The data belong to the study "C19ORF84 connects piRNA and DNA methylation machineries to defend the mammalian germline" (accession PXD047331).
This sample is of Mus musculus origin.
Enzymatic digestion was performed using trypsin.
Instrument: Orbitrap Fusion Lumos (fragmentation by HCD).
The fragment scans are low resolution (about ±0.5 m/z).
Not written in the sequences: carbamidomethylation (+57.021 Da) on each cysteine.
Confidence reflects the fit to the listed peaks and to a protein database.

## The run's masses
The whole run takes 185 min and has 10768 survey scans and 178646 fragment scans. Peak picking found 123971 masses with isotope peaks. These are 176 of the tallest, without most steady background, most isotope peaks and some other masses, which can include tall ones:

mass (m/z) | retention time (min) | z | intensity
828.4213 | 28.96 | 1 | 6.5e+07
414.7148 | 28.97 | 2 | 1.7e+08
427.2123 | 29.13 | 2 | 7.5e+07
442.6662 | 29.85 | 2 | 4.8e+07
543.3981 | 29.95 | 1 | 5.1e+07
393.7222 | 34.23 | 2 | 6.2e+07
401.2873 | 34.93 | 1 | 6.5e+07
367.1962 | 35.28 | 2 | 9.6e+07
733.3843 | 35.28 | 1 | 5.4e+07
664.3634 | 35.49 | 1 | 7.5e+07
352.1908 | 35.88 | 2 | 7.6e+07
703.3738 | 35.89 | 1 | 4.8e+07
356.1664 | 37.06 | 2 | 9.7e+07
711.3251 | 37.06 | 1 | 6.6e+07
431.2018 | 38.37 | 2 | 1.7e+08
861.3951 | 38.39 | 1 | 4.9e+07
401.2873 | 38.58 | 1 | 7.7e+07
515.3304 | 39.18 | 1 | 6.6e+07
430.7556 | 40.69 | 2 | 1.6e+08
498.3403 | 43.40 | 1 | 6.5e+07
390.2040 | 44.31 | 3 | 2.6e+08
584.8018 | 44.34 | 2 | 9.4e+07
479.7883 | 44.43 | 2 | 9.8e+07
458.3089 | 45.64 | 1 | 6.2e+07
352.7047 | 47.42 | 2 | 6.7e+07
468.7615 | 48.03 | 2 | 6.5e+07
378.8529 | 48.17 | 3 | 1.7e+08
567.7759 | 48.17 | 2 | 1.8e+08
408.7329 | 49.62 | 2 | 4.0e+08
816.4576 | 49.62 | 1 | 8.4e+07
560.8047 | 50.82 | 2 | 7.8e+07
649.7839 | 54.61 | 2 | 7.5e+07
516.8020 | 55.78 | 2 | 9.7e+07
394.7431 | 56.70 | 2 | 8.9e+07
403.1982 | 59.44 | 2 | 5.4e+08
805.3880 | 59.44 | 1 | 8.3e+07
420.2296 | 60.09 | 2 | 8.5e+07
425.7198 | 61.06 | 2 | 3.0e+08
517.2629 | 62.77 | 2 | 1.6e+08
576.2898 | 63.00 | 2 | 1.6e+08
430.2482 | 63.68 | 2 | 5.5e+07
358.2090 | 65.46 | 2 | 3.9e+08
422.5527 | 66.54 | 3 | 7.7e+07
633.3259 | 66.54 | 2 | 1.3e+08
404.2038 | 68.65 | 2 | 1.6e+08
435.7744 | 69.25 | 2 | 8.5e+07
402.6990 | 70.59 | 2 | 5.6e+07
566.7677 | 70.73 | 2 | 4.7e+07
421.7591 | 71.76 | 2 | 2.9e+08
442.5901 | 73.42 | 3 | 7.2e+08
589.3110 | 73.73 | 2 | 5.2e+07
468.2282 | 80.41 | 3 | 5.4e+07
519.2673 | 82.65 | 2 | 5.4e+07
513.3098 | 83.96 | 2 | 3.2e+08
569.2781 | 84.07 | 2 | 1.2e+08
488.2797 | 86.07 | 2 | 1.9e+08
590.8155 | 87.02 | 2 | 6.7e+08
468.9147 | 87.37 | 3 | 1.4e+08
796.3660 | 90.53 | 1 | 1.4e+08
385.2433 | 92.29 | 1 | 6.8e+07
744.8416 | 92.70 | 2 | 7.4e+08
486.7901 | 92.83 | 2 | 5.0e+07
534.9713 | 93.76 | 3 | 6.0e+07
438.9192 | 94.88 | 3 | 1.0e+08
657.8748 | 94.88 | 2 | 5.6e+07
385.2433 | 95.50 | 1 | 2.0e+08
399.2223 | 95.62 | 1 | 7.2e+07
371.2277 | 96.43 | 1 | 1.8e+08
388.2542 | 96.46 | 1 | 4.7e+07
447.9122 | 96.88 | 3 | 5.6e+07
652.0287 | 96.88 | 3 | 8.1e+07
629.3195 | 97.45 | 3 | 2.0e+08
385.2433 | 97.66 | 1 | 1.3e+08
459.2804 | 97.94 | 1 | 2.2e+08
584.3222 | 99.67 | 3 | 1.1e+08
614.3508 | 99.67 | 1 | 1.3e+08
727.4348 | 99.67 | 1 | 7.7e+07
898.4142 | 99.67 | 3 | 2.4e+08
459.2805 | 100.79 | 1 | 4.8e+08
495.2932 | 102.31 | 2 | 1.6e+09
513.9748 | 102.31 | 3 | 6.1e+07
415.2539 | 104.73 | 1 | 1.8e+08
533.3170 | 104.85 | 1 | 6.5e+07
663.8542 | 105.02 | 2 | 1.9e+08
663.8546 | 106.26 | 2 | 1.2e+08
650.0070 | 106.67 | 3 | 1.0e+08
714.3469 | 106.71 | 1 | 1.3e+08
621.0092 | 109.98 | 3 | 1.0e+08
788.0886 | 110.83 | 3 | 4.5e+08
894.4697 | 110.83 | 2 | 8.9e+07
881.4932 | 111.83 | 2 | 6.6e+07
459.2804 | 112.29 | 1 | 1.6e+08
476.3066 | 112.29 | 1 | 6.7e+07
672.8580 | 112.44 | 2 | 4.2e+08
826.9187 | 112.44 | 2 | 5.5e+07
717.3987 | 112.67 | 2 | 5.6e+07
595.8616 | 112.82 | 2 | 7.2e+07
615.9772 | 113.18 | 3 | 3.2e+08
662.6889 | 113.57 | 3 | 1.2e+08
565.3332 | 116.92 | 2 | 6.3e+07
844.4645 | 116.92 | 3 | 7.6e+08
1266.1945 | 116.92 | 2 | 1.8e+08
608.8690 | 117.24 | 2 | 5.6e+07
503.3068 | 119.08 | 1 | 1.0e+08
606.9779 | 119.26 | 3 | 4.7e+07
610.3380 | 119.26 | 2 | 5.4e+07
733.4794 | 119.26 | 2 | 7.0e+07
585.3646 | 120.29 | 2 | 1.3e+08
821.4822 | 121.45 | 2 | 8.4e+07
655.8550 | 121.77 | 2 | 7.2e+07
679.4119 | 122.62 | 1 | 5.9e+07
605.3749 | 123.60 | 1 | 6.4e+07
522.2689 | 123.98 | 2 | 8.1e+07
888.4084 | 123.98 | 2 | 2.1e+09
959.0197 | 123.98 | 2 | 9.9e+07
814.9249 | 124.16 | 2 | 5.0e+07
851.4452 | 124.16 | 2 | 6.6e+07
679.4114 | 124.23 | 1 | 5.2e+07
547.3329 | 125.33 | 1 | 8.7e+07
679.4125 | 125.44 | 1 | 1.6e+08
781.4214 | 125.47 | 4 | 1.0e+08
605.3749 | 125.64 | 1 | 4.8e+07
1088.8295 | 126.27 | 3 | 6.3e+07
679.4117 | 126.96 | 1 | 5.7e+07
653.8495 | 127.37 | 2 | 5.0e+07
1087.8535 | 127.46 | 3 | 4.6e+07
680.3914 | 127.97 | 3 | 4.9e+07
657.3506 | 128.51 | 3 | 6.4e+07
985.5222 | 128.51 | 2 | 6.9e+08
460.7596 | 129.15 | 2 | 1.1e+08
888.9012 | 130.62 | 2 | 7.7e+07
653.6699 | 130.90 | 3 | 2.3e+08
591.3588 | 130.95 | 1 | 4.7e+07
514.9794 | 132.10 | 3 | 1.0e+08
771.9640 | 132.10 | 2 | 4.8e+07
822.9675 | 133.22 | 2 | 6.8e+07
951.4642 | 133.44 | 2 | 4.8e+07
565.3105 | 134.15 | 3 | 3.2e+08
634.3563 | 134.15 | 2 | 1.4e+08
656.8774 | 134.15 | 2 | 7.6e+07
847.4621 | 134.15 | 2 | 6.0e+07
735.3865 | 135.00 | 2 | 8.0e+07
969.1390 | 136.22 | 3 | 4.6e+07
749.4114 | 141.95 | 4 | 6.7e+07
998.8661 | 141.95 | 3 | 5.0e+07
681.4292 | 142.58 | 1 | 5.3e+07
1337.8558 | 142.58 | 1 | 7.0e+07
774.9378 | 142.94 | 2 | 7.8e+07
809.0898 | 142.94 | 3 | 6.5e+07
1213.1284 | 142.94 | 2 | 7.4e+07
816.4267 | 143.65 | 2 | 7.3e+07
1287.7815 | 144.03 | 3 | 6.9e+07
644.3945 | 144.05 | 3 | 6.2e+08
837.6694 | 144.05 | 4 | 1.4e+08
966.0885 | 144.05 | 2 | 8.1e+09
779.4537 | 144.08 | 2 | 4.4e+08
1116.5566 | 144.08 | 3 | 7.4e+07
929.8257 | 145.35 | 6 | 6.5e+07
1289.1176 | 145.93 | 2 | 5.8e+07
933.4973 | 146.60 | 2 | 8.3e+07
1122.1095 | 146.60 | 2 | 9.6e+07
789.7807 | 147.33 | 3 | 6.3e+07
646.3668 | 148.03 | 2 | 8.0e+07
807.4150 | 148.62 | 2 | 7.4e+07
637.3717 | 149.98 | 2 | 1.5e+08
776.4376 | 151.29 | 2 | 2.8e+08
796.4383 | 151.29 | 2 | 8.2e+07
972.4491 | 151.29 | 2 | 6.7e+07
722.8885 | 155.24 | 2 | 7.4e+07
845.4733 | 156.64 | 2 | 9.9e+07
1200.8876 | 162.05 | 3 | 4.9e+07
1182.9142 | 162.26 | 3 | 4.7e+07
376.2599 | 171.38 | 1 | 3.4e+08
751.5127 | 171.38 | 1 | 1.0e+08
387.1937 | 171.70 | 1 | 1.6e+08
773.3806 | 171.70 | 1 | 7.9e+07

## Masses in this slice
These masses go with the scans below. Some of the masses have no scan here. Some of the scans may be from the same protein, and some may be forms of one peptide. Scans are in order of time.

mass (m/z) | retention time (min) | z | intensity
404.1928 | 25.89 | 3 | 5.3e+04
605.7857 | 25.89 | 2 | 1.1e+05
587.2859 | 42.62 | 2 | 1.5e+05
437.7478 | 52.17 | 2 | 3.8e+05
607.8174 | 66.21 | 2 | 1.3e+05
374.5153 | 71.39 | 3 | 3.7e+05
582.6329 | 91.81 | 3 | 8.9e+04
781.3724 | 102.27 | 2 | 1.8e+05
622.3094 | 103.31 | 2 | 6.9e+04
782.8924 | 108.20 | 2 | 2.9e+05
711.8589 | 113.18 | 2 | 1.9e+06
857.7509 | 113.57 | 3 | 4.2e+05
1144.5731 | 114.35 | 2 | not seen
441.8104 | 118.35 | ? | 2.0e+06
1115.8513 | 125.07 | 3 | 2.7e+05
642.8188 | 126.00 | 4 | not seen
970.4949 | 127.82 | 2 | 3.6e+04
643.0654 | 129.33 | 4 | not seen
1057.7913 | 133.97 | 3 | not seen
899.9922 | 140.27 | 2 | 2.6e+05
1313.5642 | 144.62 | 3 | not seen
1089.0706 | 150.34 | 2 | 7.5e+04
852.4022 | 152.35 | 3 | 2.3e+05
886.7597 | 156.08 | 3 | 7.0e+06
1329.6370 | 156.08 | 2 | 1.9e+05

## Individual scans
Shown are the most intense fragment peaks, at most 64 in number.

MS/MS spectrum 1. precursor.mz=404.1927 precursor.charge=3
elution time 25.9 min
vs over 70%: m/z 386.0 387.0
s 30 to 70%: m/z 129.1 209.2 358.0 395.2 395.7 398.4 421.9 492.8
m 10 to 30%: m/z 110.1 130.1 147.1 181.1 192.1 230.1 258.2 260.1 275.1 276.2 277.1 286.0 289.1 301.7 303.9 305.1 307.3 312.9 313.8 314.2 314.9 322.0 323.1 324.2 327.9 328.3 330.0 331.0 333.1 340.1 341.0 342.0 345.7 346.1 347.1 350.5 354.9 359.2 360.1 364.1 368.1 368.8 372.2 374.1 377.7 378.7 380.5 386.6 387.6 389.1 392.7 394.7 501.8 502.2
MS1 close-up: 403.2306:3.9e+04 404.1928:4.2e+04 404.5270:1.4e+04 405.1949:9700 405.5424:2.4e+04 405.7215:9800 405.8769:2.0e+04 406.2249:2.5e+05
Annotated peaks:
110.1: imm. H
129.1: y(1)-H2O
147.1: y(1)
209.2: b(2)
276.2: y(2)
346.1: b(3)
398.4: precursor-H2O³⁺
501.8: y(8)²⁺
First choice: AHHTACKEEK [0.95]
From: Protein kinase C and casein kinase substrate in neurons protein 2 (Pacsin2, Q9WVE8)

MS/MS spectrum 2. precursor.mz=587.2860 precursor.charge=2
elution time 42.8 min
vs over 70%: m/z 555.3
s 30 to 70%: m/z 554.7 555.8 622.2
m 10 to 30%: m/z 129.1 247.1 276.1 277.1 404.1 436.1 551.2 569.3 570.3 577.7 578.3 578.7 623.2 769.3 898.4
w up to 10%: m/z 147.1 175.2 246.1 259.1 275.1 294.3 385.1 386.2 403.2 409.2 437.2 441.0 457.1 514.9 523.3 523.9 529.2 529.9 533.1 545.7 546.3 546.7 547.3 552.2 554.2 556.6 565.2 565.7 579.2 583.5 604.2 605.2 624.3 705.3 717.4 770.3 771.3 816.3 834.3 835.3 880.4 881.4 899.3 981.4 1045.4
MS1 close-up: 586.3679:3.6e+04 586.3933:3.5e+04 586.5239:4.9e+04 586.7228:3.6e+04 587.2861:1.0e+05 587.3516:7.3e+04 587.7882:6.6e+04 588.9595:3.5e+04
Annotated peaks:
129.1: y(1)-H2O
147.1: y(1)
259.1: b(2)-NH3
276.1: b(2)
277.1: y(2)-NH3
294.3: y(2)
523.3: y(8)²⁺
570.3: y(4)
578.3: precursor-H2O²⁺
604.2: b(5)
717.4: b(6)
898.4: y(7)
899.3: y(7)+i
1045.4: y(8)
First choice: KM[Oxidation]AQELYM[Oxidation]K [0.95]
From: Eukaryotic translation initiation factor 3 subunit B (Eif3b, Q8JZQ9)

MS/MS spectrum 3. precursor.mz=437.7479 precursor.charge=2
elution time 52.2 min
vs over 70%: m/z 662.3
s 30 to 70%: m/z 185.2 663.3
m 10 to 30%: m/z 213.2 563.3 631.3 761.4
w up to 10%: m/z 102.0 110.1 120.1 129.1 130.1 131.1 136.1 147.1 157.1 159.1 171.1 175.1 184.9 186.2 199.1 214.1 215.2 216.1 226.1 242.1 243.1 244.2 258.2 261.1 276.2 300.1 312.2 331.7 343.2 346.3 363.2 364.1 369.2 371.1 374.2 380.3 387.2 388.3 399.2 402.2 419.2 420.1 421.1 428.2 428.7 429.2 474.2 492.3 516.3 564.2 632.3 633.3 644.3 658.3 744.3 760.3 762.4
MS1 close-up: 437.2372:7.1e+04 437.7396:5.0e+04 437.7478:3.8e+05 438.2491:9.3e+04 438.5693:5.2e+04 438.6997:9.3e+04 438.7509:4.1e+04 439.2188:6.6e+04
Annotated peaks:
129.1: y(1)-H2O
147.1: y(1)
185.2: a(2)
213.2: b(2)
258.2: y(2)-H2O
276.2: y(2)
312.2: b(3)
363.2: y(3)
364.1: y(3)+i
474.2: y(4)-H2O
492.3: y(4)
563.3: y(5)
564.2: y(5)+i
644.3: y(6)-H2O
662.3: y(6)
663.3: y(6)+i
744.3: y(7)-NH3
761.4: y(7)
762.4: y(7)+i
First choice: LVVAESEK [0.98]
From: Nuclear mitotic apparatus protein 1 (Numa1, E9Q7G0)

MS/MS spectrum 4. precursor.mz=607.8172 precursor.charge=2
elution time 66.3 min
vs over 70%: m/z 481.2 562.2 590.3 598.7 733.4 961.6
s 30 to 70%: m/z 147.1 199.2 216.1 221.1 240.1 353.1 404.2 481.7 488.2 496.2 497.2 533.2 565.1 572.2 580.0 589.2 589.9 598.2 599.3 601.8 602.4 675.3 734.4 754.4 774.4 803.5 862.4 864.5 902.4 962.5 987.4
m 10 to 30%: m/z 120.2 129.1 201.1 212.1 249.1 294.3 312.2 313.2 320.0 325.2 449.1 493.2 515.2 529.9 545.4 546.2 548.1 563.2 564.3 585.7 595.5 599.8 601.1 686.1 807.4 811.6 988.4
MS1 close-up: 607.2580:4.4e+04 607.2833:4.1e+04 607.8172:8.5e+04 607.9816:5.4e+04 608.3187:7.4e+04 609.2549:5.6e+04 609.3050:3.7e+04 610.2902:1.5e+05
Annotated peaks:
129.1: y(1)-H2O
147.1: y(1)
212.1: a(2)
240.1: b(2)
325.2: a(3)
353.1: b(3)
404.2: y(3)
488.2: y(8)²⁺
515.2: y(4)-H2O
533.2: y(4)
598.7: precursor-H2O²⁺
733.4: y(6)
734.4: y(6)+i
862.4: y(7)
First choice: [Gln->pyro-Glu]-QQLETVEKEK [0.99]
From: Nuclear mitotic apparatus protein 1 (Numa1, E9Q7G0)

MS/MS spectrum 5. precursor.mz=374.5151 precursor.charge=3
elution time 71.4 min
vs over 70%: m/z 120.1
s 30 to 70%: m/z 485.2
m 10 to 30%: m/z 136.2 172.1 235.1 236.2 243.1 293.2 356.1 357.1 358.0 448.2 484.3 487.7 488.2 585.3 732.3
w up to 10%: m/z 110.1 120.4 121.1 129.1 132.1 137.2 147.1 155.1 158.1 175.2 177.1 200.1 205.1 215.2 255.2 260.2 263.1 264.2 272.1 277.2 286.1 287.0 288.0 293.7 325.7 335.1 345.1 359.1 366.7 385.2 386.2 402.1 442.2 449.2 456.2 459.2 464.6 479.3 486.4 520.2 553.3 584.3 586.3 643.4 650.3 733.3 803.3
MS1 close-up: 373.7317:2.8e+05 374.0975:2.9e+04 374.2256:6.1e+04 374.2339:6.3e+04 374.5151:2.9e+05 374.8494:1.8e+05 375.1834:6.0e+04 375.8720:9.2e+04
Annotated peaks:
110.1: imm. H
120.1: imm. F
175.2: y(1)
177.1: a(2)
205.1: b(2)
293.2: y(4)²⁺
335.1: y(2)
366.7: y(5)²⁺
402.1: y(6)²⁺
448.2: y(3)
449.2: y(3)+i
487.7: y(8)²⁺
585.3: y(4)
586.3: y(4)+i
732.3: y(5)
733.3: y(5)+i
803.3: y(6)
First choice: FGNAFHLCR [0.99]
From: Pre-mRNA-processing-splicing factor 8 (Prpf8, Q99PV0)

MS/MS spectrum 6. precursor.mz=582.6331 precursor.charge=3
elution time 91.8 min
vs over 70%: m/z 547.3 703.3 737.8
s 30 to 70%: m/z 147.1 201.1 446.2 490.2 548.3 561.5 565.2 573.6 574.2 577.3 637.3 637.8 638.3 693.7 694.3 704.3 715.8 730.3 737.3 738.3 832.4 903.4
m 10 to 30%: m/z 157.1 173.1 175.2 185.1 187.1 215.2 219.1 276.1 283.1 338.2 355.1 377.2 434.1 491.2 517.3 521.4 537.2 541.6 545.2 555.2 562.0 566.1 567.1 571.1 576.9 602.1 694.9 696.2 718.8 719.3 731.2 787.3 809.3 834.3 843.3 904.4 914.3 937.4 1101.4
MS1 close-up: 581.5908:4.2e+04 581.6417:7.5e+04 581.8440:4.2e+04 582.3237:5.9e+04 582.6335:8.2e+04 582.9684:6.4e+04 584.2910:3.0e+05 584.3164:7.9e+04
Annotated peaks:
157.1: y(1)-H2O
175.2: y(1)
276.1: y(2)
377.2: y(3)
434.1: b(4)
490.2: y(4)
547.3: y(5)
548.3: y(5)+i
576.9: precursor-H2O³⁺
602.1: b(6)
703.3: y(7)
730.3: b(7)
731.2: b(7)+i
832.4: y(8)
843.3: b(8)
903.4: y(9)
904.4: y(9)+i
914.3: b(9)
First choice: ASM[Oxidation]QPAQIAEGVGITTR [0.99]
From: Nuclear mitotic apparatus protein 1 (Numa1, E9Q7G0)

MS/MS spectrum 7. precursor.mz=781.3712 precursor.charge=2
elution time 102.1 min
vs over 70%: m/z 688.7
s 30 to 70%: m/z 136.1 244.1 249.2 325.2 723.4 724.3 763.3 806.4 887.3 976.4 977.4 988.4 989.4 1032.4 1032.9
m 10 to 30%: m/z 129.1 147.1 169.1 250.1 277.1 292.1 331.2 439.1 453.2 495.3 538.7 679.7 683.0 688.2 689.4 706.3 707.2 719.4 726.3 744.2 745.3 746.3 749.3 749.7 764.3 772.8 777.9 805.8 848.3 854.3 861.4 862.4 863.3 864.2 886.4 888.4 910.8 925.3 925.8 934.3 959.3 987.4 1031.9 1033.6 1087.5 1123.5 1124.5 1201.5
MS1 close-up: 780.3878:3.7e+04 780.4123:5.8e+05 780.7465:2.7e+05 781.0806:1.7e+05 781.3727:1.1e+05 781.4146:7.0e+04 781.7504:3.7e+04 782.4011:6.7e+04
Annotated peaks:
129.1: y(1)-H2O
147.1: y(1)
292.1: b(3)
331.2: y(3)
439.1: b(4)
719.4: y(6)
848.3: y(7)
976.4: y(8)
1123.5: y(9)
1124.5: y(9)+i
First choice: YGAM[Oxidation]FQEQLM[Oxidation]ALK [0.90]
From: Nuclear mitotic apparatus protein 1 (Numa1, E9Q7G0)

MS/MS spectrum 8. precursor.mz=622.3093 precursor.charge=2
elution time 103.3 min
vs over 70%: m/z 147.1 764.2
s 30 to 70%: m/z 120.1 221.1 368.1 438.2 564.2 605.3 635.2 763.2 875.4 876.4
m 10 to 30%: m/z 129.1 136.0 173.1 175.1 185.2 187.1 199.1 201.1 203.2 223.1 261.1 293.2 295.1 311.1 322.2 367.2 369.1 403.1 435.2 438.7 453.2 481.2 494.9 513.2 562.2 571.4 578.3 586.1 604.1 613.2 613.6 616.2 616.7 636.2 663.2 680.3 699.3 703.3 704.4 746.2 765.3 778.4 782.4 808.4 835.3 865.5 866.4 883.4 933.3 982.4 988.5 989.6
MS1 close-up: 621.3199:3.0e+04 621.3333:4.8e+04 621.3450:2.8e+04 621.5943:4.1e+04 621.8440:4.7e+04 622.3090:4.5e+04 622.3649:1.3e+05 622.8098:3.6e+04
Annotated peaks:
175.1: y(1)
311.1: b(4)
322.2: y(2)
368.1: b(5)
369.1: b(5)+i
435.2: y(3)
438.7: y(7)²⁺
481.2: b(6)
564.2: y(4)
613.2: precursor-H2O²⁺
635.2: y(5)
636.2: y(5)+i
680.3: b(8)
763.2: y(6)
876.4: y(7)
933.3: y(8)
First choice: [Gln->pyro-Glu]-QAAGGLQAELM[Oxidation]R [0.99]
From: Nuclear mitotic apparatus protein 1 (Numa1, E9Q7G0)

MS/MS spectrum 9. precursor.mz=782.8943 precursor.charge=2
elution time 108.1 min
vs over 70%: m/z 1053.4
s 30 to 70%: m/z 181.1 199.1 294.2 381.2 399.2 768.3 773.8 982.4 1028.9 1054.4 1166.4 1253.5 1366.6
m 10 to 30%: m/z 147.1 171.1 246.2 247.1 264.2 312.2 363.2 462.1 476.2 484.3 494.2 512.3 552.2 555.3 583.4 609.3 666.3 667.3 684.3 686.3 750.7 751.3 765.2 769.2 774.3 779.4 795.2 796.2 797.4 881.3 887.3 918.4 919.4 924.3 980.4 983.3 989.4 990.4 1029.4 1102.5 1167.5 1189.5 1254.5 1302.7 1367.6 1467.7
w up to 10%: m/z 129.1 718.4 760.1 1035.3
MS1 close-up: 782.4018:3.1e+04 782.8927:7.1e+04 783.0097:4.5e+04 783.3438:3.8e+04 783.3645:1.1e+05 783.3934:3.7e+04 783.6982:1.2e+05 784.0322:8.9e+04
Annotated peaks:
129.1: y(1)-H2O
147.1: y(1)
171.1: a(2)
181.1: b(2)-H2O
199.1: b(2)
294.2: y(2)
312.2: b(3)
381.2: b(4)-H2O
399.2: b(4)
484.3: a(5)
494.2: b(5)-H2O
512.3: b(5)
552.2: y(4)
555.3: a(6)
583.4: b(6)
666.3: b(7)-H2O
667.3: y(5)
684.3: b(7)
751.3: y(6)-NH3
768.3: y(6)
769.2: y(6)+i
773.8: precursor-H2O²⁺
779.4: b(8)-H2O
881.3: y(7)
982.4: y(8)
983.3: y(8)+i
1053.4: y(9)
1054.4: y(9)+i
1166.4: y(10)
1167.5: y(10)+i
1253.5: y(11)
1254.5: y(11)+i
1366.6: y(12)
1367.6: y(12)+i
1467.7: y(13)
First choice: PTLSLATITDEEM[Oxidation]K [0.99]
From: Nuclear mitotic apparatus protein 1 (Numa1, E9Q7G0)

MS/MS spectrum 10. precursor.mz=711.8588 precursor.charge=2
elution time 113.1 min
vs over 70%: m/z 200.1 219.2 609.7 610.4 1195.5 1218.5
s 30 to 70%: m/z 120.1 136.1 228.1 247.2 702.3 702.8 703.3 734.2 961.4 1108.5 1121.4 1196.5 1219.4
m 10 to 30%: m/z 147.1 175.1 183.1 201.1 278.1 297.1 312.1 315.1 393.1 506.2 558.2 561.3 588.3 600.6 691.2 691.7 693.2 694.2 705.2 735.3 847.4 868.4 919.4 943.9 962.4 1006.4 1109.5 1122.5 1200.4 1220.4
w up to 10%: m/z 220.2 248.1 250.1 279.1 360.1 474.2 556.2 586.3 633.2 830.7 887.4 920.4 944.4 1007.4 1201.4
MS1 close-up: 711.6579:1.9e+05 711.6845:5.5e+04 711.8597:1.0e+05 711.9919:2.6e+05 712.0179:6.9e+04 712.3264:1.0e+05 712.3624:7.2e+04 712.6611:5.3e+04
Annotated peaks:
120.1: imm. F
147.1: y(1)
200.1: a(2)
228.1: b(2)
297.1: b(3)-H2O
315.1: b(3)
558.2: b(5)-H2O
633.2: y(5)
702.8: precursor-H2O²⁺
734.2: y(6)
735.3: y(6)+i
847.4: y(7)
919.4: b(8)
920.4: b(8)+i
944.4: y(8)-NH3
961.4: y(8)
962.4: y(8)+i
1006.4: a(9)
1108.5: y(9)
1109.5: y(9)+i
1195.5: y(10)
1196.5: y(10)+i
First choice: NLSFNITEDELK [0.99]
From: Nucleolin (Ncl, P09405)

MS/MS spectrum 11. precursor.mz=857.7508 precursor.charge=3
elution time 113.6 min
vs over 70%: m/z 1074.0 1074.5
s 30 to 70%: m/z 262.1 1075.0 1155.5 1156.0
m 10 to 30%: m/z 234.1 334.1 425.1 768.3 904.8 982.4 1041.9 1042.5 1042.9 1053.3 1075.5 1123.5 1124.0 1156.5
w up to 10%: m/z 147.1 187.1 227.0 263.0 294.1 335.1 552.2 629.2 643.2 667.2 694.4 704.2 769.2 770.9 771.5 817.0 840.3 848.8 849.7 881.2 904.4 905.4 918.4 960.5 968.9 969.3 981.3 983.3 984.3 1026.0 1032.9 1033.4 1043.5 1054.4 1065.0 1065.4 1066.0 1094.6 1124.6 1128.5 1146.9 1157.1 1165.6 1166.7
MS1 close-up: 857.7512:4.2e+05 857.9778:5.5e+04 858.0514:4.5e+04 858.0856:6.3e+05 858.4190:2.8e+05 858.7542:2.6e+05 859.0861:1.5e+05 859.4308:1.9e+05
Relative to scan 9, the neutral mass is about 1006.46 Da heavier. Recurring here: that scan's y(1), y(2), y(4), y(5), y(6), y(8) and y(9).
Annotated peaks:
147.1: y(1)
234.1: a(2)
262.1: b(2)
294.1: y(2)
334.1: y(5)²⁺
425.1: b(3)
552.2: y(4)
667.2: y(5)
694.4: b(12)-H2O²⁺
768.3: y(6)
769.2: y(6)+i
904.8: y(16)²⁺
968.9: y(17)²⁺
982.4: y(8)
983.3: y(8)+i
1053.3: y(9)
1054.4: y(9)+i
1074.5: y(19)²⁺
1156.0: y(20)²⁺
First choice: TCYPLESRPTLSLATITDEEM[Oxidation]K [0.99]
From: Nuclear mitotic apparatus protein 1 (Numa1, E9Q7G0)

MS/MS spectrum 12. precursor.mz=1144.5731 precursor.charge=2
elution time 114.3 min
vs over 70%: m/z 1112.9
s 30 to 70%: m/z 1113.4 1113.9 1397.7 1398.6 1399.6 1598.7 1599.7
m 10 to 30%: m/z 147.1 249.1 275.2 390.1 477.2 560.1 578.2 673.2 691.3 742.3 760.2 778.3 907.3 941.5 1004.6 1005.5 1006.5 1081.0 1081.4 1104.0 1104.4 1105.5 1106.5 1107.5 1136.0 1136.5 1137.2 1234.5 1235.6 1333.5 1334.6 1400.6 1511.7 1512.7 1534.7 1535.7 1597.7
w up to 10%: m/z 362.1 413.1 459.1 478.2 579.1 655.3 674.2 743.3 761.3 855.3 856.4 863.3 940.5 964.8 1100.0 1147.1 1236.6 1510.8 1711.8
Annotated peaks:
147.1: y(1)
249.1: b(2)
275.2: y(2)
362.1: b(3)
390.1: y(3)
459.1: b(4)-H2O
477.2: b(4)
560.1: b(5)-H2O
578.2: b(5)
655.3: y(6)-H2O
691.3: b(6)
760.2: b(7)-H2O
761.3: b(7)-H2O+i
778.3: b(7)
863.3: a(8)
1004.6: y(9)
1105.5: y(10)
1106.5: y(10)+i
1136.5: precursor-NH3²⁺
1234.5: y(11)
1397.7: y(12)
1510.8: y(13)
1597.7: y(14) or b(14)-H2O
First choice: M[Oxidation]TLDTLSIYETPSM[Oxidation]GLLDKK [0.99]
From: Eukaryotic translation initiation factor 3 subunit B (Eif3b, Q8JZQ9)

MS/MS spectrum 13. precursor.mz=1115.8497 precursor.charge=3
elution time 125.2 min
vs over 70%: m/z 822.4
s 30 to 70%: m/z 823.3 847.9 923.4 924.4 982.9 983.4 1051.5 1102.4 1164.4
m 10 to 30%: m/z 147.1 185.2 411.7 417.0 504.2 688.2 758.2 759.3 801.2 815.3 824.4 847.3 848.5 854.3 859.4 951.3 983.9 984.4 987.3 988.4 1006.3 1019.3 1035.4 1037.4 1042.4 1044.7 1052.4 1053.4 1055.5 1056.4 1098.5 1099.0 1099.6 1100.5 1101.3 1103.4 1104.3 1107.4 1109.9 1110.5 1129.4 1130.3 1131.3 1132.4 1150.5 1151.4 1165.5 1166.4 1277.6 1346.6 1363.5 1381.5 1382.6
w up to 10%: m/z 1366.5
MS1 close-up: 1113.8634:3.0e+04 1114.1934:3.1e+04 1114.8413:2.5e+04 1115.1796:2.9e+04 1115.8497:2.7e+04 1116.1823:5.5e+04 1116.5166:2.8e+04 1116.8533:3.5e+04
Annotated peaks:
185.2: b(2)
411.7: y(6)²⁺
758.2: b(8)-H2O
822.4: y(6)
823.3: y(6)+i
847.9: y(14)²⁺
923.4: y(7)
924.4: y(7)+i
983.4: y(17)²⁺
1037.4: b(10)
1051.5: y(8)
1052.4: y(8)+i
1098.5: y(20)²⁺
1109.9: precursor-H2O³⁺
1150.5: b(11)
1151.4: b(11)+i
1164.4: y(9)
1165.5: y(9)+i
1277.6: y(10) or b(13)-NH3
1363.5: b(14)-H2O
1381.5: b(14)
1382.6: b(14)+i
First choice: IASSSSENNFLSGSPSSPM[Oxidation]GDILQTPQFQM[Oxidation]R [0.90]
From: Nuclear mitotic apparatus protein 1 (Numa1, E9Q7G0)

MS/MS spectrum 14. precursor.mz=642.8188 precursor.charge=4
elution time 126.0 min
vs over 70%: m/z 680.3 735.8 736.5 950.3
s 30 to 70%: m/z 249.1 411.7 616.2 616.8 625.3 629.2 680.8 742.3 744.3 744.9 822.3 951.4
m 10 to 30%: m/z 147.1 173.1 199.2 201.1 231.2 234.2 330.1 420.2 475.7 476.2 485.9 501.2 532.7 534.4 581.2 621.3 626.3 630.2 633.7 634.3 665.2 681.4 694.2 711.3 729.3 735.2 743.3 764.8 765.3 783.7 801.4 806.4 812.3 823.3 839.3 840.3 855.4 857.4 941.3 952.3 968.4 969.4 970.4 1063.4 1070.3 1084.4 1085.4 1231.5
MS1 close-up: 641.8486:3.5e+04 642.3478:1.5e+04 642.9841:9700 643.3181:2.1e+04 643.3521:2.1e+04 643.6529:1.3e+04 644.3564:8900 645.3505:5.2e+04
Annotated peaks:
147.1: y(1)
234.2: y(2)
249.1: a(2)
330.1: b(3)-H2O
485.9: y(8)²⁺
581.2: b(5)-H2O
616.2: y(10)²⁺
629.2: y(5)
630.2: y(5)+i
634.3: b(11)²⁺
680.3: y(12)²⁺
694.2: b(6)-H2O
742.3: y(6)
743.3: y(6)+i
744.3: y(13)²⁺
764.8: y(20)³⁺
801.4: y(14)²⁺
822.3: b(7)-H2O
823.3: b(7)-H2O+i
840.3: b(7)
855.4: y(7)
857.4: b(15)²⁺
950.3: b(8)-H2O
951.4: b(8)-H2O+i
968.4: b(8)
969.4: b(8)+i
970.4: y(8)
1084.4: y(9)
1085.4: y(9)+i
1231.5: y(10)
First choice: EFANHLQQLQGAFNDLIEEHSK [0.99]
From: Nuclear mitotic apparatus protein 1 (Numa1, E9Q7G0)

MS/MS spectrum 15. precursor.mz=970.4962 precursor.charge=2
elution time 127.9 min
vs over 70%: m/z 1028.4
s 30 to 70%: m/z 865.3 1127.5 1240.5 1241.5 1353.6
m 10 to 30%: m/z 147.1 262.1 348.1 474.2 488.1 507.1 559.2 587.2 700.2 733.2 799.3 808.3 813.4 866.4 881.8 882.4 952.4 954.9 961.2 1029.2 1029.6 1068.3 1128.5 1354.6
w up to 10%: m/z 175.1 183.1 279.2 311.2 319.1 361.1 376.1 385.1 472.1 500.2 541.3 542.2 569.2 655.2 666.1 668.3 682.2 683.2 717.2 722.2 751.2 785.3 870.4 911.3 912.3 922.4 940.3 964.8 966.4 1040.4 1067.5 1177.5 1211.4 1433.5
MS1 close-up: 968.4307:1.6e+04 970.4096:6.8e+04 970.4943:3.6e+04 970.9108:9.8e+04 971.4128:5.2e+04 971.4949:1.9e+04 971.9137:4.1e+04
Annotated peaks:
175.1: y(1)
183.1: b(2)-H2O
262.1: y(2)
361.1: y(3)
474.2: y(4)
488.1: b(5)
559.2: a(6)
569.2: b(6)-H2O
587.2: b(6)
682.2: b(7)-H2O
700.2: b(7)
785.3: a(8)
808.3: y(7)
813.4: b(8)
865.3: y(8)
866.4: y(8)+i
870.4: y(16)²⁺
961.2: precursor-H2O²⁺
1028.4: y(9)
1127.5: y(10)
1128.5: y(10)+i
1240.5: y(11)
1241.5: y(11)+i
1353.6: y(12)
1354.6: y(12)+i
First choice: ISDGDVILVYGCSSLVSR [0.99]
From: Translation initiation factor eIF2B subunit delta (Eif2b4, Q61749)

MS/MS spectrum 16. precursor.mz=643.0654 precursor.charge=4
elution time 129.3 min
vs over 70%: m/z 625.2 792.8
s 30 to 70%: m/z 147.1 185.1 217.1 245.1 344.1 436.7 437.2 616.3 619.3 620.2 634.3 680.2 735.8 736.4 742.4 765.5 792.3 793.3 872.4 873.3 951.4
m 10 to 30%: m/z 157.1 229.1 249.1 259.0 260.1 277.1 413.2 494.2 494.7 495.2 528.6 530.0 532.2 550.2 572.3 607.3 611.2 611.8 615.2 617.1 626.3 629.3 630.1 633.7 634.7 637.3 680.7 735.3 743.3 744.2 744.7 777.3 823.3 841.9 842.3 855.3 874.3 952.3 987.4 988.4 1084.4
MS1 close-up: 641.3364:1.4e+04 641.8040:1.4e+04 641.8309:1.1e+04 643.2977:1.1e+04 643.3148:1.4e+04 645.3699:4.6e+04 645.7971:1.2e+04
Relative to scan 14, the neutral mass is about 0.99 Da heavier. Shared peaks include that scan's y(1), y(5), y(6), y(7), y(9), y(10)²⁺, y(12)²⁺ and y(13)²⁺.
Annotated peaks:
147.1: y(1)
249.1: a(2)
259.0: b(2)-H2O
277.1: b(2)
611.2: y(5)-H2O
616.3: y(10)²⁺
629.3: y(5)
634.3: b(11)²⁺
680.2: y(12)²⁺
742.4: y(6)
744.7: y(13)²⁺
765.5: y(20)³⁺
855.3: y(7)
951.4: b(8)-H2O
952.3: b(8)-H2O+i
1084.4: y(9)
First choice: EFAN[Deamidated]HLQQLQGAFNDLIEEHSK [0.60]; alternatively EFANHLQ[Deamidated]QLQGAFNDLIEEHSK [0.25]
The peaks do not settle the modification site.
From: Nuclear mitotic apparatus protein 1 (Numa1, E9Q7G0)

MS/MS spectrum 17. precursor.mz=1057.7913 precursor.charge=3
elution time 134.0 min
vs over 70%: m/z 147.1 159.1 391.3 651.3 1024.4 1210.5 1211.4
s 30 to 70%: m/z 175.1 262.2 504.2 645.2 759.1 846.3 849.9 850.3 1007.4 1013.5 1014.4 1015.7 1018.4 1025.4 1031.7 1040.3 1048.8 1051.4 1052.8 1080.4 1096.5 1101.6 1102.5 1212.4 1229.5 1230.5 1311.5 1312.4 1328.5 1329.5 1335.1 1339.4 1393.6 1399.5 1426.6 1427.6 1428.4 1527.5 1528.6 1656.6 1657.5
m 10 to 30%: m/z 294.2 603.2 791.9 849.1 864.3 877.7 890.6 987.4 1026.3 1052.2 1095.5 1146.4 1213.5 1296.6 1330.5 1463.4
Annotated peaks:
159.1: imm. W
175.1: y(1)
262.2: y(2)
391.3: y(3)
504.2: y(4)
645.2: b(5)
651.3: y(5)
864.3: y(7)
987.4: b(8)
1024.4: y(8)
1025.4: y(8)+i
1210.5: y(10)
1230.5: b(10)
1339.4: y(11)
1426.6: y(12)
1527.5: y(13)
1528.6: y(13)+i
1656.6: y(14)
1657.5: y(14)+i
First choice: WCQGIN[Deamidated]NLQDVWETSEGECNVM[Oxidation]LESR [0.35]; alternatively WCQGINN[Deamidated]LQDVWETSEGECNVM[Oxidation]LESR [0.30]; alternatively WCQGINNLQDVWETSEGECNVM[Oxidation]LESR via the M+1 peak [0.20]
From: Pre-mRNA-processing-splicing factor 8 (Prpf8, Q99PV0)

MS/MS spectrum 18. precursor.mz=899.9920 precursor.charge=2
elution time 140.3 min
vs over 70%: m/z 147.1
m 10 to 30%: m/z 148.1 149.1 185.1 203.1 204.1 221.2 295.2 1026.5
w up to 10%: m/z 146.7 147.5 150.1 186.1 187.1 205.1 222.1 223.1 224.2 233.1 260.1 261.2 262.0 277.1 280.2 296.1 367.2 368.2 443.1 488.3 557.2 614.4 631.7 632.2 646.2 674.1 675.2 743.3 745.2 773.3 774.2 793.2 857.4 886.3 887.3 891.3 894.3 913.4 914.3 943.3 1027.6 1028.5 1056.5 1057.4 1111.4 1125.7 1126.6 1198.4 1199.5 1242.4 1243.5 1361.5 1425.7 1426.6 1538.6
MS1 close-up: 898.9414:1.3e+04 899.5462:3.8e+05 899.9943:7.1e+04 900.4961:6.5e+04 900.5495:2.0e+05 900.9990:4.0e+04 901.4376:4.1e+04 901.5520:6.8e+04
Annotated peaks:
147.1: y(1)
260.1: y(2)
443.1: y(4)-NH3
557.2: y(5)
631.7: y(12)²⁺
646.2: a(5)
674.1: b(5)
675.2: b(5)+i
743.3: y(7)
745.2: a(6)
773.3: b(6)
774.2: b(6)+i
886.3: b(7)
887.3: b(7)+i
913.4: y(9)
914.3: y(9)+i
943.3: b(8)
1026.5: y(10)
1027.6: y(10)+i
1056.5: b(9)
1057.4: b(9)+i
1125.7: y(11)
1126.6: y(11)+i
1242.4: b(11)
1243.5: b(11)+i
1425.7: y(13)
1426.6: y(13)+i
First choice: [Gln->pyro-Glu]-QVYYHVLGLGEPLSLK [0.99]
From: Nurim (Nrm, Q8VC65)

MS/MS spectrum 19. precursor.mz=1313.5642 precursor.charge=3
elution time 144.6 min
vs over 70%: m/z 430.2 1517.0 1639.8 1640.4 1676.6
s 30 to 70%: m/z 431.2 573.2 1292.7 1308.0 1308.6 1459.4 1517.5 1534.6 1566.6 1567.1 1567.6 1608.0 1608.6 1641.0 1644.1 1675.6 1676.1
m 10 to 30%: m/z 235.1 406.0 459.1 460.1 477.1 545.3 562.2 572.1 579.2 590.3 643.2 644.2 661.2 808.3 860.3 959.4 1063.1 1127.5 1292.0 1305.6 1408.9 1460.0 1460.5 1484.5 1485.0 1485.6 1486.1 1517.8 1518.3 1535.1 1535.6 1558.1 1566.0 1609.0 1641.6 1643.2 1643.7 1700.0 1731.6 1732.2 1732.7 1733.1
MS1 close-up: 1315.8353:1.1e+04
Annotated peaks:
235.1: b(2)
406.0: b(4)
430.2: y(4)
431.2: y(4)+i
459.1: b(5)-H2O
477.1: b(5)
545.3: y(5)
562.2: a(6) or b(11)²⁺
573.2: b(6)-NH3
590.3: b(6)
643.2: b(7)-H2O
644.2: b(7)-NH3
661.2: b(7)
808.3: b(8)
860.3: y(7)
959.4: y(8)
1127.5: y(19)²⁺
1408.9: y(24)²⁺
1459.4: y(25)²⁺
1485.6: b(14)
1517.0: y(26)²⁺
1566.6: y(27)²⁺
1639.8: y(28)²⁺
1675.6: y(29)²⁺
1732.2: y(30)²⁺
First choice: SM[Oxidation]NGALAFVDTSDCTVMNIAEHYM[Dioxidation]ASDVEWDPTGR [0.25]; alternatively SM[Oxidation]NGALAFVDTSDCTVM[Dioxidation]NIAEHYMASDVEWDPTGR [0.10]
The peaks do not settle the modification site.
From: Eukaryotic translation initiation factor 3 subunit B (Eif3b, Q8JZQ9), if the peptide is right

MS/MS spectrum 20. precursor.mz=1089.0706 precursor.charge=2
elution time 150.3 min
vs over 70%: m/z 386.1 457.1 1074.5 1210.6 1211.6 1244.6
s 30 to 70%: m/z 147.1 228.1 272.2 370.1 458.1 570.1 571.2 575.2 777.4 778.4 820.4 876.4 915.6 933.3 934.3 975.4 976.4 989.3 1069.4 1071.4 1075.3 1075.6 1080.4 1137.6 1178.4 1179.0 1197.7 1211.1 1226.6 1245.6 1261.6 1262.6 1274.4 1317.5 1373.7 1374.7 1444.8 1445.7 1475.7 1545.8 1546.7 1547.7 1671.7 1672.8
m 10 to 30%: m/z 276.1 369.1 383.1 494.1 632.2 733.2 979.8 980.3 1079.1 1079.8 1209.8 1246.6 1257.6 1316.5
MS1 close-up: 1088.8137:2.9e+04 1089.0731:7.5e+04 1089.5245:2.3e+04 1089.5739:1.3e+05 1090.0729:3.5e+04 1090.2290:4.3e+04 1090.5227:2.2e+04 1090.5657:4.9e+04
Annotated peaks:
147.1: y(1)
228.1: b(3)-H2O
276.1: y(2)
575.2: y(4)
632.2: b(7)
733.2: b(8)
777.4: y(6)
876.4: y(7)
933.3: b(10)
975.4: y(8)
976.4: y(8)+i
1074.5: y(9)
1079.8: precursor-H2O²⁺
1244.6: y(11)
1245.6: y(11)+i
1373.7: y(12)
1374.7: y(12)+i
1444.8: y(13)
1445.7: y(13)+i
1545.8: y(14)
1546.7: y(14)+i
First choice: ASSLGSETAEGIVVVTTWIEK [0.99]
From: RNA N(6)-adenosine-methyltransferase METTL16 (Mettl16, Q9CQG2)

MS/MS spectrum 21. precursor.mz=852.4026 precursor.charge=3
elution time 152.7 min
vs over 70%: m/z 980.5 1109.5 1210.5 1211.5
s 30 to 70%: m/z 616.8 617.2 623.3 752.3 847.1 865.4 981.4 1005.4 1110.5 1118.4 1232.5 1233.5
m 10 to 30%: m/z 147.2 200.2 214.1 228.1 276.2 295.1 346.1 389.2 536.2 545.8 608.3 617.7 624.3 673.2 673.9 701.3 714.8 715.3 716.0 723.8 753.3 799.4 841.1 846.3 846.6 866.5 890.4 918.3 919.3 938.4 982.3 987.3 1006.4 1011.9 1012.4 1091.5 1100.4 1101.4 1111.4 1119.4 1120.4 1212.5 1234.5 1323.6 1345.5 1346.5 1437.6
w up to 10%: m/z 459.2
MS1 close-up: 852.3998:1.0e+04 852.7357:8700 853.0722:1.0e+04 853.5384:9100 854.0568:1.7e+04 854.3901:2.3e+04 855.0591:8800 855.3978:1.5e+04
Annotated peaks:
147.2: y(1)
276.2: y(2)
295.1: b(2)
389.2: y(3)
536.2: y(4)
616.8: b(10)²⁺
623.3: y(5)
624.3: y(5)+i
673.2: b(11)²⁺
714.8: b(12)-H2O²⁺
723.8: b(12)²⁺
752.3: y(6)
753.3: y(6)+i
846.6: precursor-H2O³⁺
865.4: y(7)
866.5: y(7)+i
918.3: b(7)
919.3: b(7)+i
980.5: y(8)
981.4: y(8)+i
987.3: b(8)-H2O
1005.4: b(8)
1006.4: b(8)+i
1091.5: y(9)-H2O
1100.4: b(9)-H2O
1101.4: b(9)-H2O+i
1109.5: y(9)
1110.5: y(9)+i
1118.4: b(9)
1119.4: b(9)+i
1210.5: y(10)
1211.5: y(10)+i
1232.5: b(10)
1233.5: b(10)+i
1323.6: y(11)
1345.5: b(11)
1346.5: b(11)+i
1437.6: y(12)
First choice: FM[Oxidation]LDHEESLNLTEDLESFLEK [0.99]
From: Nuclear mitotic apparatus protein 1 (Numa1, E9Q7G0)

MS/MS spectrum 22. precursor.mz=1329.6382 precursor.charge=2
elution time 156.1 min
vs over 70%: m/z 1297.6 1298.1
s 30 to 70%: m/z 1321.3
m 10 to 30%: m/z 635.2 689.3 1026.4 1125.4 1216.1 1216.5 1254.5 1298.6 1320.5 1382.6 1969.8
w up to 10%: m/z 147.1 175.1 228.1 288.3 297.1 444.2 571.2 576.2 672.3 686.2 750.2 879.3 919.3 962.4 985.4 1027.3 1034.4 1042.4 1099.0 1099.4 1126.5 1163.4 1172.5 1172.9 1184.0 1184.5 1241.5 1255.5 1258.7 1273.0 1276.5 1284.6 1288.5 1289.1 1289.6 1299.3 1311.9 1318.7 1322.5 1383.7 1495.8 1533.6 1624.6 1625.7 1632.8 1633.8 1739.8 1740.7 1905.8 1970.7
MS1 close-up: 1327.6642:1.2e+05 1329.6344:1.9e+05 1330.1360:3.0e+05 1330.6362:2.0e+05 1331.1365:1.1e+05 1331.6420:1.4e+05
Relative to scan 10, the neutral mass is about 1235.56 Da heavier. Shared peaks include scan 10's b(2) and b(8). Shifted by that mass: scan 10's y(1) to 1382.6 (y(11) here), y(6) to 1969.8 (y(16) here).
Annotated peaks:
175.1: y(1)
228.1: b(2)
288.3: y(2)
297.1: b(3)-H2O
444.2: b(4)-H2O
576.2: b(5)
635.2: y(5)
672.3: b(6)-NH3
689.3: b(6)
750.2: y(6)
879.3: y(7)
919.3: b(8)
985.4: y(16)²⁺
1026.4: y(8)
1027.3: y(8)+i
1034.4: b(9)
1099.0: y(18)²⁺
1125.4: y(9)
1126.5: y(9)+i
1163.4: b(10)
1172.5: y(19)²⁺
1216.5: y(20)²⁺
1254.5: y(10)
1255.5: y(10)+i
1258.7: b(11)-H2O
1276.5: b(11)
1320.5: precursor-H2O²⁺
1382.6: y(11)
1383.7: y(11)+i
1495.8: y(12)
1533.6: b(13)
1624.6: y(13)
1625.7: y(13)+i
1632.8: b(14)
1633.8: b(14)+i
1739.8: y(14)
1740.7: y(14)+i
1969.8: y(16)
1970.7: y(16)+i
First choice: NLSFNITEDELKEVFEDAM[Oxidation]EIR [0.99]
From: Nucleolin (Ncl, P09405)

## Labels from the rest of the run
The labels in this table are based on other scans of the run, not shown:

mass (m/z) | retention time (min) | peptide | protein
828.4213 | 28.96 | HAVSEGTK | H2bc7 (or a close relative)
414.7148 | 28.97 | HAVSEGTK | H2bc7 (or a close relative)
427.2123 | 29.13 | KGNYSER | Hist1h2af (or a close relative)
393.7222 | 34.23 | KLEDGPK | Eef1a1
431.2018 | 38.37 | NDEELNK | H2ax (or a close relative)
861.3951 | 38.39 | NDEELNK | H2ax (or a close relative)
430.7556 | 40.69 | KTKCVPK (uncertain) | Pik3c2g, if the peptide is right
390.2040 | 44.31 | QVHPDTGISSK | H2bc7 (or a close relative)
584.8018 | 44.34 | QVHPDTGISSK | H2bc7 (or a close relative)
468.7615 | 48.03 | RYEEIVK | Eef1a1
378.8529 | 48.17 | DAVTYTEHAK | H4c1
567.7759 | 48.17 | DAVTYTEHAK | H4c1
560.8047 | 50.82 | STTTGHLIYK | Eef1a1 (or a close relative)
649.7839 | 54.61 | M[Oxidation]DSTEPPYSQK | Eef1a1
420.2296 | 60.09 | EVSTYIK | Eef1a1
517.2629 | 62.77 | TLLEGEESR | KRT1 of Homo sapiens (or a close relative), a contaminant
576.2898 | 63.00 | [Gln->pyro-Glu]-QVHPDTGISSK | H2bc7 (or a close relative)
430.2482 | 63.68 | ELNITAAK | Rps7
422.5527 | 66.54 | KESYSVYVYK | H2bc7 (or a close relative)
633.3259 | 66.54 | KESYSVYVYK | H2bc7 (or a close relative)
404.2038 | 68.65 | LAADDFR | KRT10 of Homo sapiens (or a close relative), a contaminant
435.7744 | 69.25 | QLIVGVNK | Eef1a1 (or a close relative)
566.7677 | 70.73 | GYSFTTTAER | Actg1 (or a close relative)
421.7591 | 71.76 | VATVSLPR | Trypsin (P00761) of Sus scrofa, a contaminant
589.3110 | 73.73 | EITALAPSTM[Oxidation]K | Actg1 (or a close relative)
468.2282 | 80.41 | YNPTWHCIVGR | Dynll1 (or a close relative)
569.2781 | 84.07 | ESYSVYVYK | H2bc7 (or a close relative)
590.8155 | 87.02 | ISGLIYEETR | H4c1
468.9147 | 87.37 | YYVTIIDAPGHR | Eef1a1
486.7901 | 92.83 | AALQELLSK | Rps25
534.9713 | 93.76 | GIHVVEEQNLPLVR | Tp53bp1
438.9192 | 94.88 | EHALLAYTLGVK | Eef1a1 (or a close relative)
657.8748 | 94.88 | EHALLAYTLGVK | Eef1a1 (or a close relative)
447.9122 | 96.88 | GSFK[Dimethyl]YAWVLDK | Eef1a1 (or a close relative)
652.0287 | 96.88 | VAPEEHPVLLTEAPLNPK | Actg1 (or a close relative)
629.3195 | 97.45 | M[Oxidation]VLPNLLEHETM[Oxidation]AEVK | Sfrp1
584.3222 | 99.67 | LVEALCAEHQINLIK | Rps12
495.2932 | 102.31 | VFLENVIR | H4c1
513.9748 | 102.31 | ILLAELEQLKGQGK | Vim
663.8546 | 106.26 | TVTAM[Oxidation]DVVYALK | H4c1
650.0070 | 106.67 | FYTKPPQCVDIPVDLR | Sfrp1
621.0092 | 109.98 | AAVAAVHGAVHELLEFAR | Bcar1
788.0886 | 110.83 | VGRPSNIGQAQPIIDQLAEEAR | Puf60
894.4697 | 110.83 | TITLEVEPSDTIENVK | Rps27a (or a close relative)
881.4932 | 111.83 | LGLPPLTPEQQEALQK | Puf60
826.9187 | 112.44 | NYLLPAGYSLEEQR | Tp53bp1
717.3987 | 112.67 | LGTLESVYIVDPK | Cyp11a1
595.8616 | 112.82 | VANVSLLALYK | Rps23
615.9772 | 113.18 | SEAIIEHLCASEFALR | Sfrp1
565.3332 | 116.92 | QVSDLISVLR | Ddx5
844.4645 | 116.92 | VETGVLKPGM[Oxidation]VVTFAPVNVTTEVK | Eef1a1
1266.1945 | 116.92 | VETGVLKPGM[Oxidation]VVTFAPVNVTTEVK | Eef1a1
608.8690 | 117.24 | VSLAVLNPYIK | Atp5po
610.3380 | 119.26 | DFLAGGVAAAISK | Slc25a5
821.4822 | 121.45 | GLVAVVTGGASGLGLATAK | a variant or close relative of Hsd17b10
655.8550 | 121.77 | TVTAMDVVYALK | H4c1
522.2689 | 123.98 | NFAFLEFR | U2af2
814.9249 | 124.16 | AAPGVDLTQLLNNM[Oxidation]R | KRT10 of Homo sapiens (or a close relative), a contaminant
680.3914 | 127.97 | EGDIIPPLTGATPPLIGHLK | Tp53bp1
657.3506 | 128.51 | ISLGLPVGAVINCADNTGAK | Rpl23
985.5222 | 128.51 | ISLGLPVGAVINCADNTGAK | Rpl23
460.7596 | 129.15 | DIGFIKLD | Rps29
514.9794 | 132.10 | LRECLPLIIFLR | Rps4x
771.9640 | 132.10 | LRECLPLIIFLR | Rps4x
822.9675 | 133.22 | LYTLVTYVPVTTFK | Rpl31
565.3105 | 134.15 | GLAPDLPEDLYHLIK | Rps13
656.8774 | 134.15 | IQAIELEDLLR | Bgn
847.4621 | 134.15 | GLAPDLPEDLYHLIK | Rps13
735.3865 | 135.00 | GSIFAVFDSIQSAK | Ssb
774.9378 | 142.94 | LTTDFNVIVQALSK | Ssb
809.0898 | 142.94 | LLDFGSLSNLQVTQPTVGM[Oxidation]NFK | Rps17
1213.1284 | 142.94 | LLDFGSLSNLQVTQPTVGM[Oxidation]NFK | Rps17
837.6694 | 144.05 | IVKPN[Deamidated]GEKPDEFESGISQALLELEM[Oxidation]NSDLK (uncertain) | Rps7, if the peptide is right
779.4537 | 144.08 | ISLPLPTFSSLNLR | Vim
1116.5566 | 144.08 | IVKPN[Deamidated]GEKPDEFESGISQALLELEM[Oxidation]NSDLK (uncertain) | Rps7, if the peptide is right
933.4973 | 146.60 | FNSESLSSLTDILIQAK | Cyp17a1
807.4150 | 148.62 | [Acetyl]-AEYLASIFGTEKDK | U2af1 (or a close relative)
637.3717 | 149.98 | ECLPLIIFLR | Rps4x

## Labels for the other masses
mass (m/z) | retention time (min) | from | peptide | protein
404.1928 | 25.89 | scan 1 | AHHTACKEEK | Pacsin2
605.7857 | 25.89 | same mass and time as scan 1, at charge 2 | AHHTACKEEK | Pacsin2
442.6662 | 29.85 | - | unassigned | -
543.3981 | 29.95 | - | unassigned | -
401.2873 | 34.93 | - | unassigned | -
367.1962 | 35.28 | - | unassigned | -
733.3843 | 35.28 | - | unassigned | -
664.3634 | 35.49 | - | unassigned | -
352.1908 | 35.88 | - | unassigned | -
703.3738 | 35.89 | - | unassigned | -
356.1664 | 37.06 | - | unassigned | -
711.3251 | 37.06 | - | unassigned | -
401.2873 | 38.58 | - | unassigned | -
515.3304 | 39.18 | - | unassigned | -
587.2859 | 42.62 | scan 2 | KM[Oxidation]AQELYM[Oxidation]K | Eif3b
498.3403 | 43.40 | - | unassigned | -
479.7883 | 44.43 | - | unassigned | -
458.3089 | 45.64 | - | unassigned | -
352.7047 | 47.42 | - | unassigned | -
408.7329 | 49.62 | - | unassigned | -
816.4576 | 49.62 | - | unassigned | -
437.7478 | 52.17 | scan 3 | LVVAESEK | Numa1
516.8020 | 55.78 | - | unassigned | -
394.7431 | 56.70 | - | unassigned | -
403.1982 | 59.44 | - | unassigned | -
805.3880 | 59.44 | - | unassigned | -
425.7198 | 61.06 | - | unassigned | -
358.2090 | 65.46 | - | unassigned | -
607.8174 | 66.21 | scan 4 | [Gln->pyro-Glu]-QQLETVEKEK | Numa1
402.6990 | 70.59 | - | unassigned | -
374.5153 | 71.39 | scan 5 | FGNAFHLCR | Prpf8
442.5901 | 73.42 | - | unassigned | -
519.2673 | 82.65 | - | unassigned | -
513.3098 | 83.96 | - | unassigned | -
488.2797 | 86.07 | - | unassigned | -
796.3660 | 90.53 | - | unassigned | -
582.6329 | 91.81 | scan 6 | ASM[Oxidation]QPAQIAEGVGITTR | Numa1
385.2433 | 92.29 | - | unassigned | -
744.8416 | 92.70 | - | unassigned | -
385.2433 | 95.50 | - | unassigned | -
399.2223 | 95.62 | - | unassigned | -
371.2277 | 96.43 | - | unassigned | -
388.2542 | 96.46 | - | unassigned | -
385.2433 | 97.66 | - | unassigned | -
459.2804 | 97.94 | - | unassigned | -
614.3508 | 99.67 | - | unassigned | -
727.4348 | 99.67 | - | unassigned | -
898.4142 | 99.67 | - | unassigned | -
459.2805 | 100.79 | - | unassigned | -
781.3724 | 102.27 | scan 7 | YGAM[Oxidation]FQEQLM[Oxidation]ALK | Numa1
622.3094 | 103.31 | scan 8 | [Gln->pyro-Glu]-QAAGGLQAELM[Oxidation]R | Numa1
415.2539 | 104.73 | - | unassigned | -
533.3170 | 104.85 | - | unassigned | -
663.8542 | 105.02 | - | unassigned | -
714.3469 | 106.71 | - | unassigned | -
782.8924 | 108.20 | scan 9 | PTLSLATITDEEM[Oxidation]K | Numa1
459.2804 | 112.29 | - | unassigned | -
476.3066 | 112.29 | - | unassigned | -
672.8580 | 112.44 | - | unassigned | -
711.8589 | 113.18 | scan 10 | NLSFNITEDELK | Ncl
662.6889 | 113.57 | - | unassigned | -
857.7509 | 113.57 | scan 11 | TCYPLESRPTLSLATITDEEM[Oxidation]K | Numa1
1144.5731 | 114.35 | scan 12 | M[Oxidation]TLDTLSIYETPSM[Oxidation]GLLDKK | Eif3b
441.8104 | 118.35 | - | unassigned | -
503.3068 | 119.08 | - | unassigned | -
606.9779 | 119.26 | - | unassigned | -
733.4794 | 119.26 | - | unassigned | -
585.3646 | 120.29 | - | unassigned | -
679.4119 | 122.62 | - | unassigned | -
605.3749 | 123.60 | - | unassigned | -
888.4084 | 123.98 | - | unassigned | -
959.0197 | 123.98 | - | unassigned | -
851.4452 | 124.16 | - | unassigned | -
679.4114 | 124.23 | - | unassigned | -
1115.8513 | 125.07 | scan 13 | IASSSSENNFLSGSPSSPM[Oxidation]GDILQTPQFQM[Oxidation]R | Numa1
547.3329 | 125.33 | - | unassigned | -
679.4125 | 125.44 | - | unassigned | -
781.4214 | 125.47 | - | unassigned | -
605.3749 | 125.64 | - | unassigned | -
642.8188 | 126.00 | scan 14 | EFANHLQQLQGAFNDLIEEHSK | Numa1
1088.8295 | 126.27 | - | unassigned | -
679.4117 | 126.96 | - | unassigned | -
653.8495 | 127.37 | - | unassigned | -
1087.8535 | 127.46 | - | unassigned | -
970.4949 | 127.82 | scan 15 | ISDGDVILVYGCSSLVSR | Eif2b4
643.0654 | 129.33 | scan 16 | EFAN[Deamidated]HLQQLQGAFNDLIEEHSK (site uncertain) | Numa1
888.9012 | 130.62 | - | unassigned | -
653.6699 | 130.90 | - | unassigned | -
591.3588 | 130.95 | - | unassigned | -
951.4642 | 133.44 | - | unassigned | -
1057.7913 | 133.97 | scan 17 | WCQGIN[Deamidated]NLQDVWETSEGECNVM[Oxidation]LESR (modification uncertain) | Prpf8
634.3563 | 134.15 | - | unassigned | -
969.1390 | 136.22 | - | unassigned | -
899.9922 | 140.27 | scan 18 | [Gln->pyro-Glu]-QVYYHVLGLGEPLSLK | Nrm
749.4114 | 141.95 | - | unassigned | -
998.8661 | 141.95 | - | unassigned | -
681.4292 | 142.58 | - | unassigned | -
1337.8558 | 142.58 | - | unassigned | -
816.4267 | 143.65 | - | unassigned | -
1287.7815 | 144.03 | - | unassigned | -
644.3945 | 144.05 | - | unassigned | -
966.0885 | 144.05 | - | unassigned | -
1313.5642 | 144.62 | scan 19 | SM[Oxidation]NGALAFVDTSDCTVMNIAEHYM[Dioxidation]ASDVEWDPTGR (only a guess) | Eif3b, if the peptide is right
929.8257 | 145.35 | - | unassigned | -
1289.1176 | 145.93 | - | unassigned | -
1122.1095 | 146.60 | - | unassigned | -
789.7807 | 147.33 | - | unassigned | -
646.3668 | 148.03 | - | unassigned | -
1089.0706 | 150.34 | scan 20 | ASSLGSETAEGIVVVTTWIEK | Mettl16
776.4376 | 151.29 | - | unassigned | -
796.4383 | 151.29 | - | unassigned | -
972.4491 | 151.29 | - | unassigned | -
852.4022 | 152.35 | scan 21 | FM[Oxidation]LDHEESLNLTEDLESFLEK | Numa1
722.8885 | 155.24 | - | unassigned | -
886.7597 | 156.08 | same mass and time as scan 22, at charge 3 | NLSFNITEDELKEVFEDAM[Oxidation]EIR | Ncl
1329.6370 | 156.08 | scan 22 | NLSFNITEDELKEVFEDAM[Oxidation]EIR | Ncl
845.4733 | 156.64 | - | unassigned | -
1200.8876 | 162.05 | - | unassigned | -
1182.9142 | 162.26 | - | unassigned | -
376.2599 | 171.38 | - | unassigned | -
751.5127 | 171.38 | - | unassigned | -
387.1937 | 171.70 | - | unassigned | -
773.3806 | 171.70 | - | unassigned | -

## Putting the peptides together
- Scans 2 and 12: 2 peptides of Eukaryotic translation initiation factor 3 subunit B (Eif3b, Q8JZQ9). These scans cover residues 430-449 and 751-759 of its 803 residues. Scan 19 may belong here too.
- Scans 3, 4, 6, 7, 8, 9, 11, 13, 14, 16 and 21: 10 peptides of Nuclear mitotic apparatus protein 1 (Numa1, E9Q7G0). These scans cover residues 133-153, 185-215, 327-348, 598-607, 821-833, 1250-1257, 1386-1397, 1918-1939 and 1950-1966 of its 2094 residues.
- Scans 5 and 17: 2 peptides of Pre-mRNA-processing-splicing factor 8 (Prpf8, Q99PV0). These scans cover residues 540-548 and 955-980 of its 2335 residues.
- Scans 10 and 22: 2 peptides of Nucleolin (Ncl, P09405). These scans cover residues 401-422 of its 707 residues.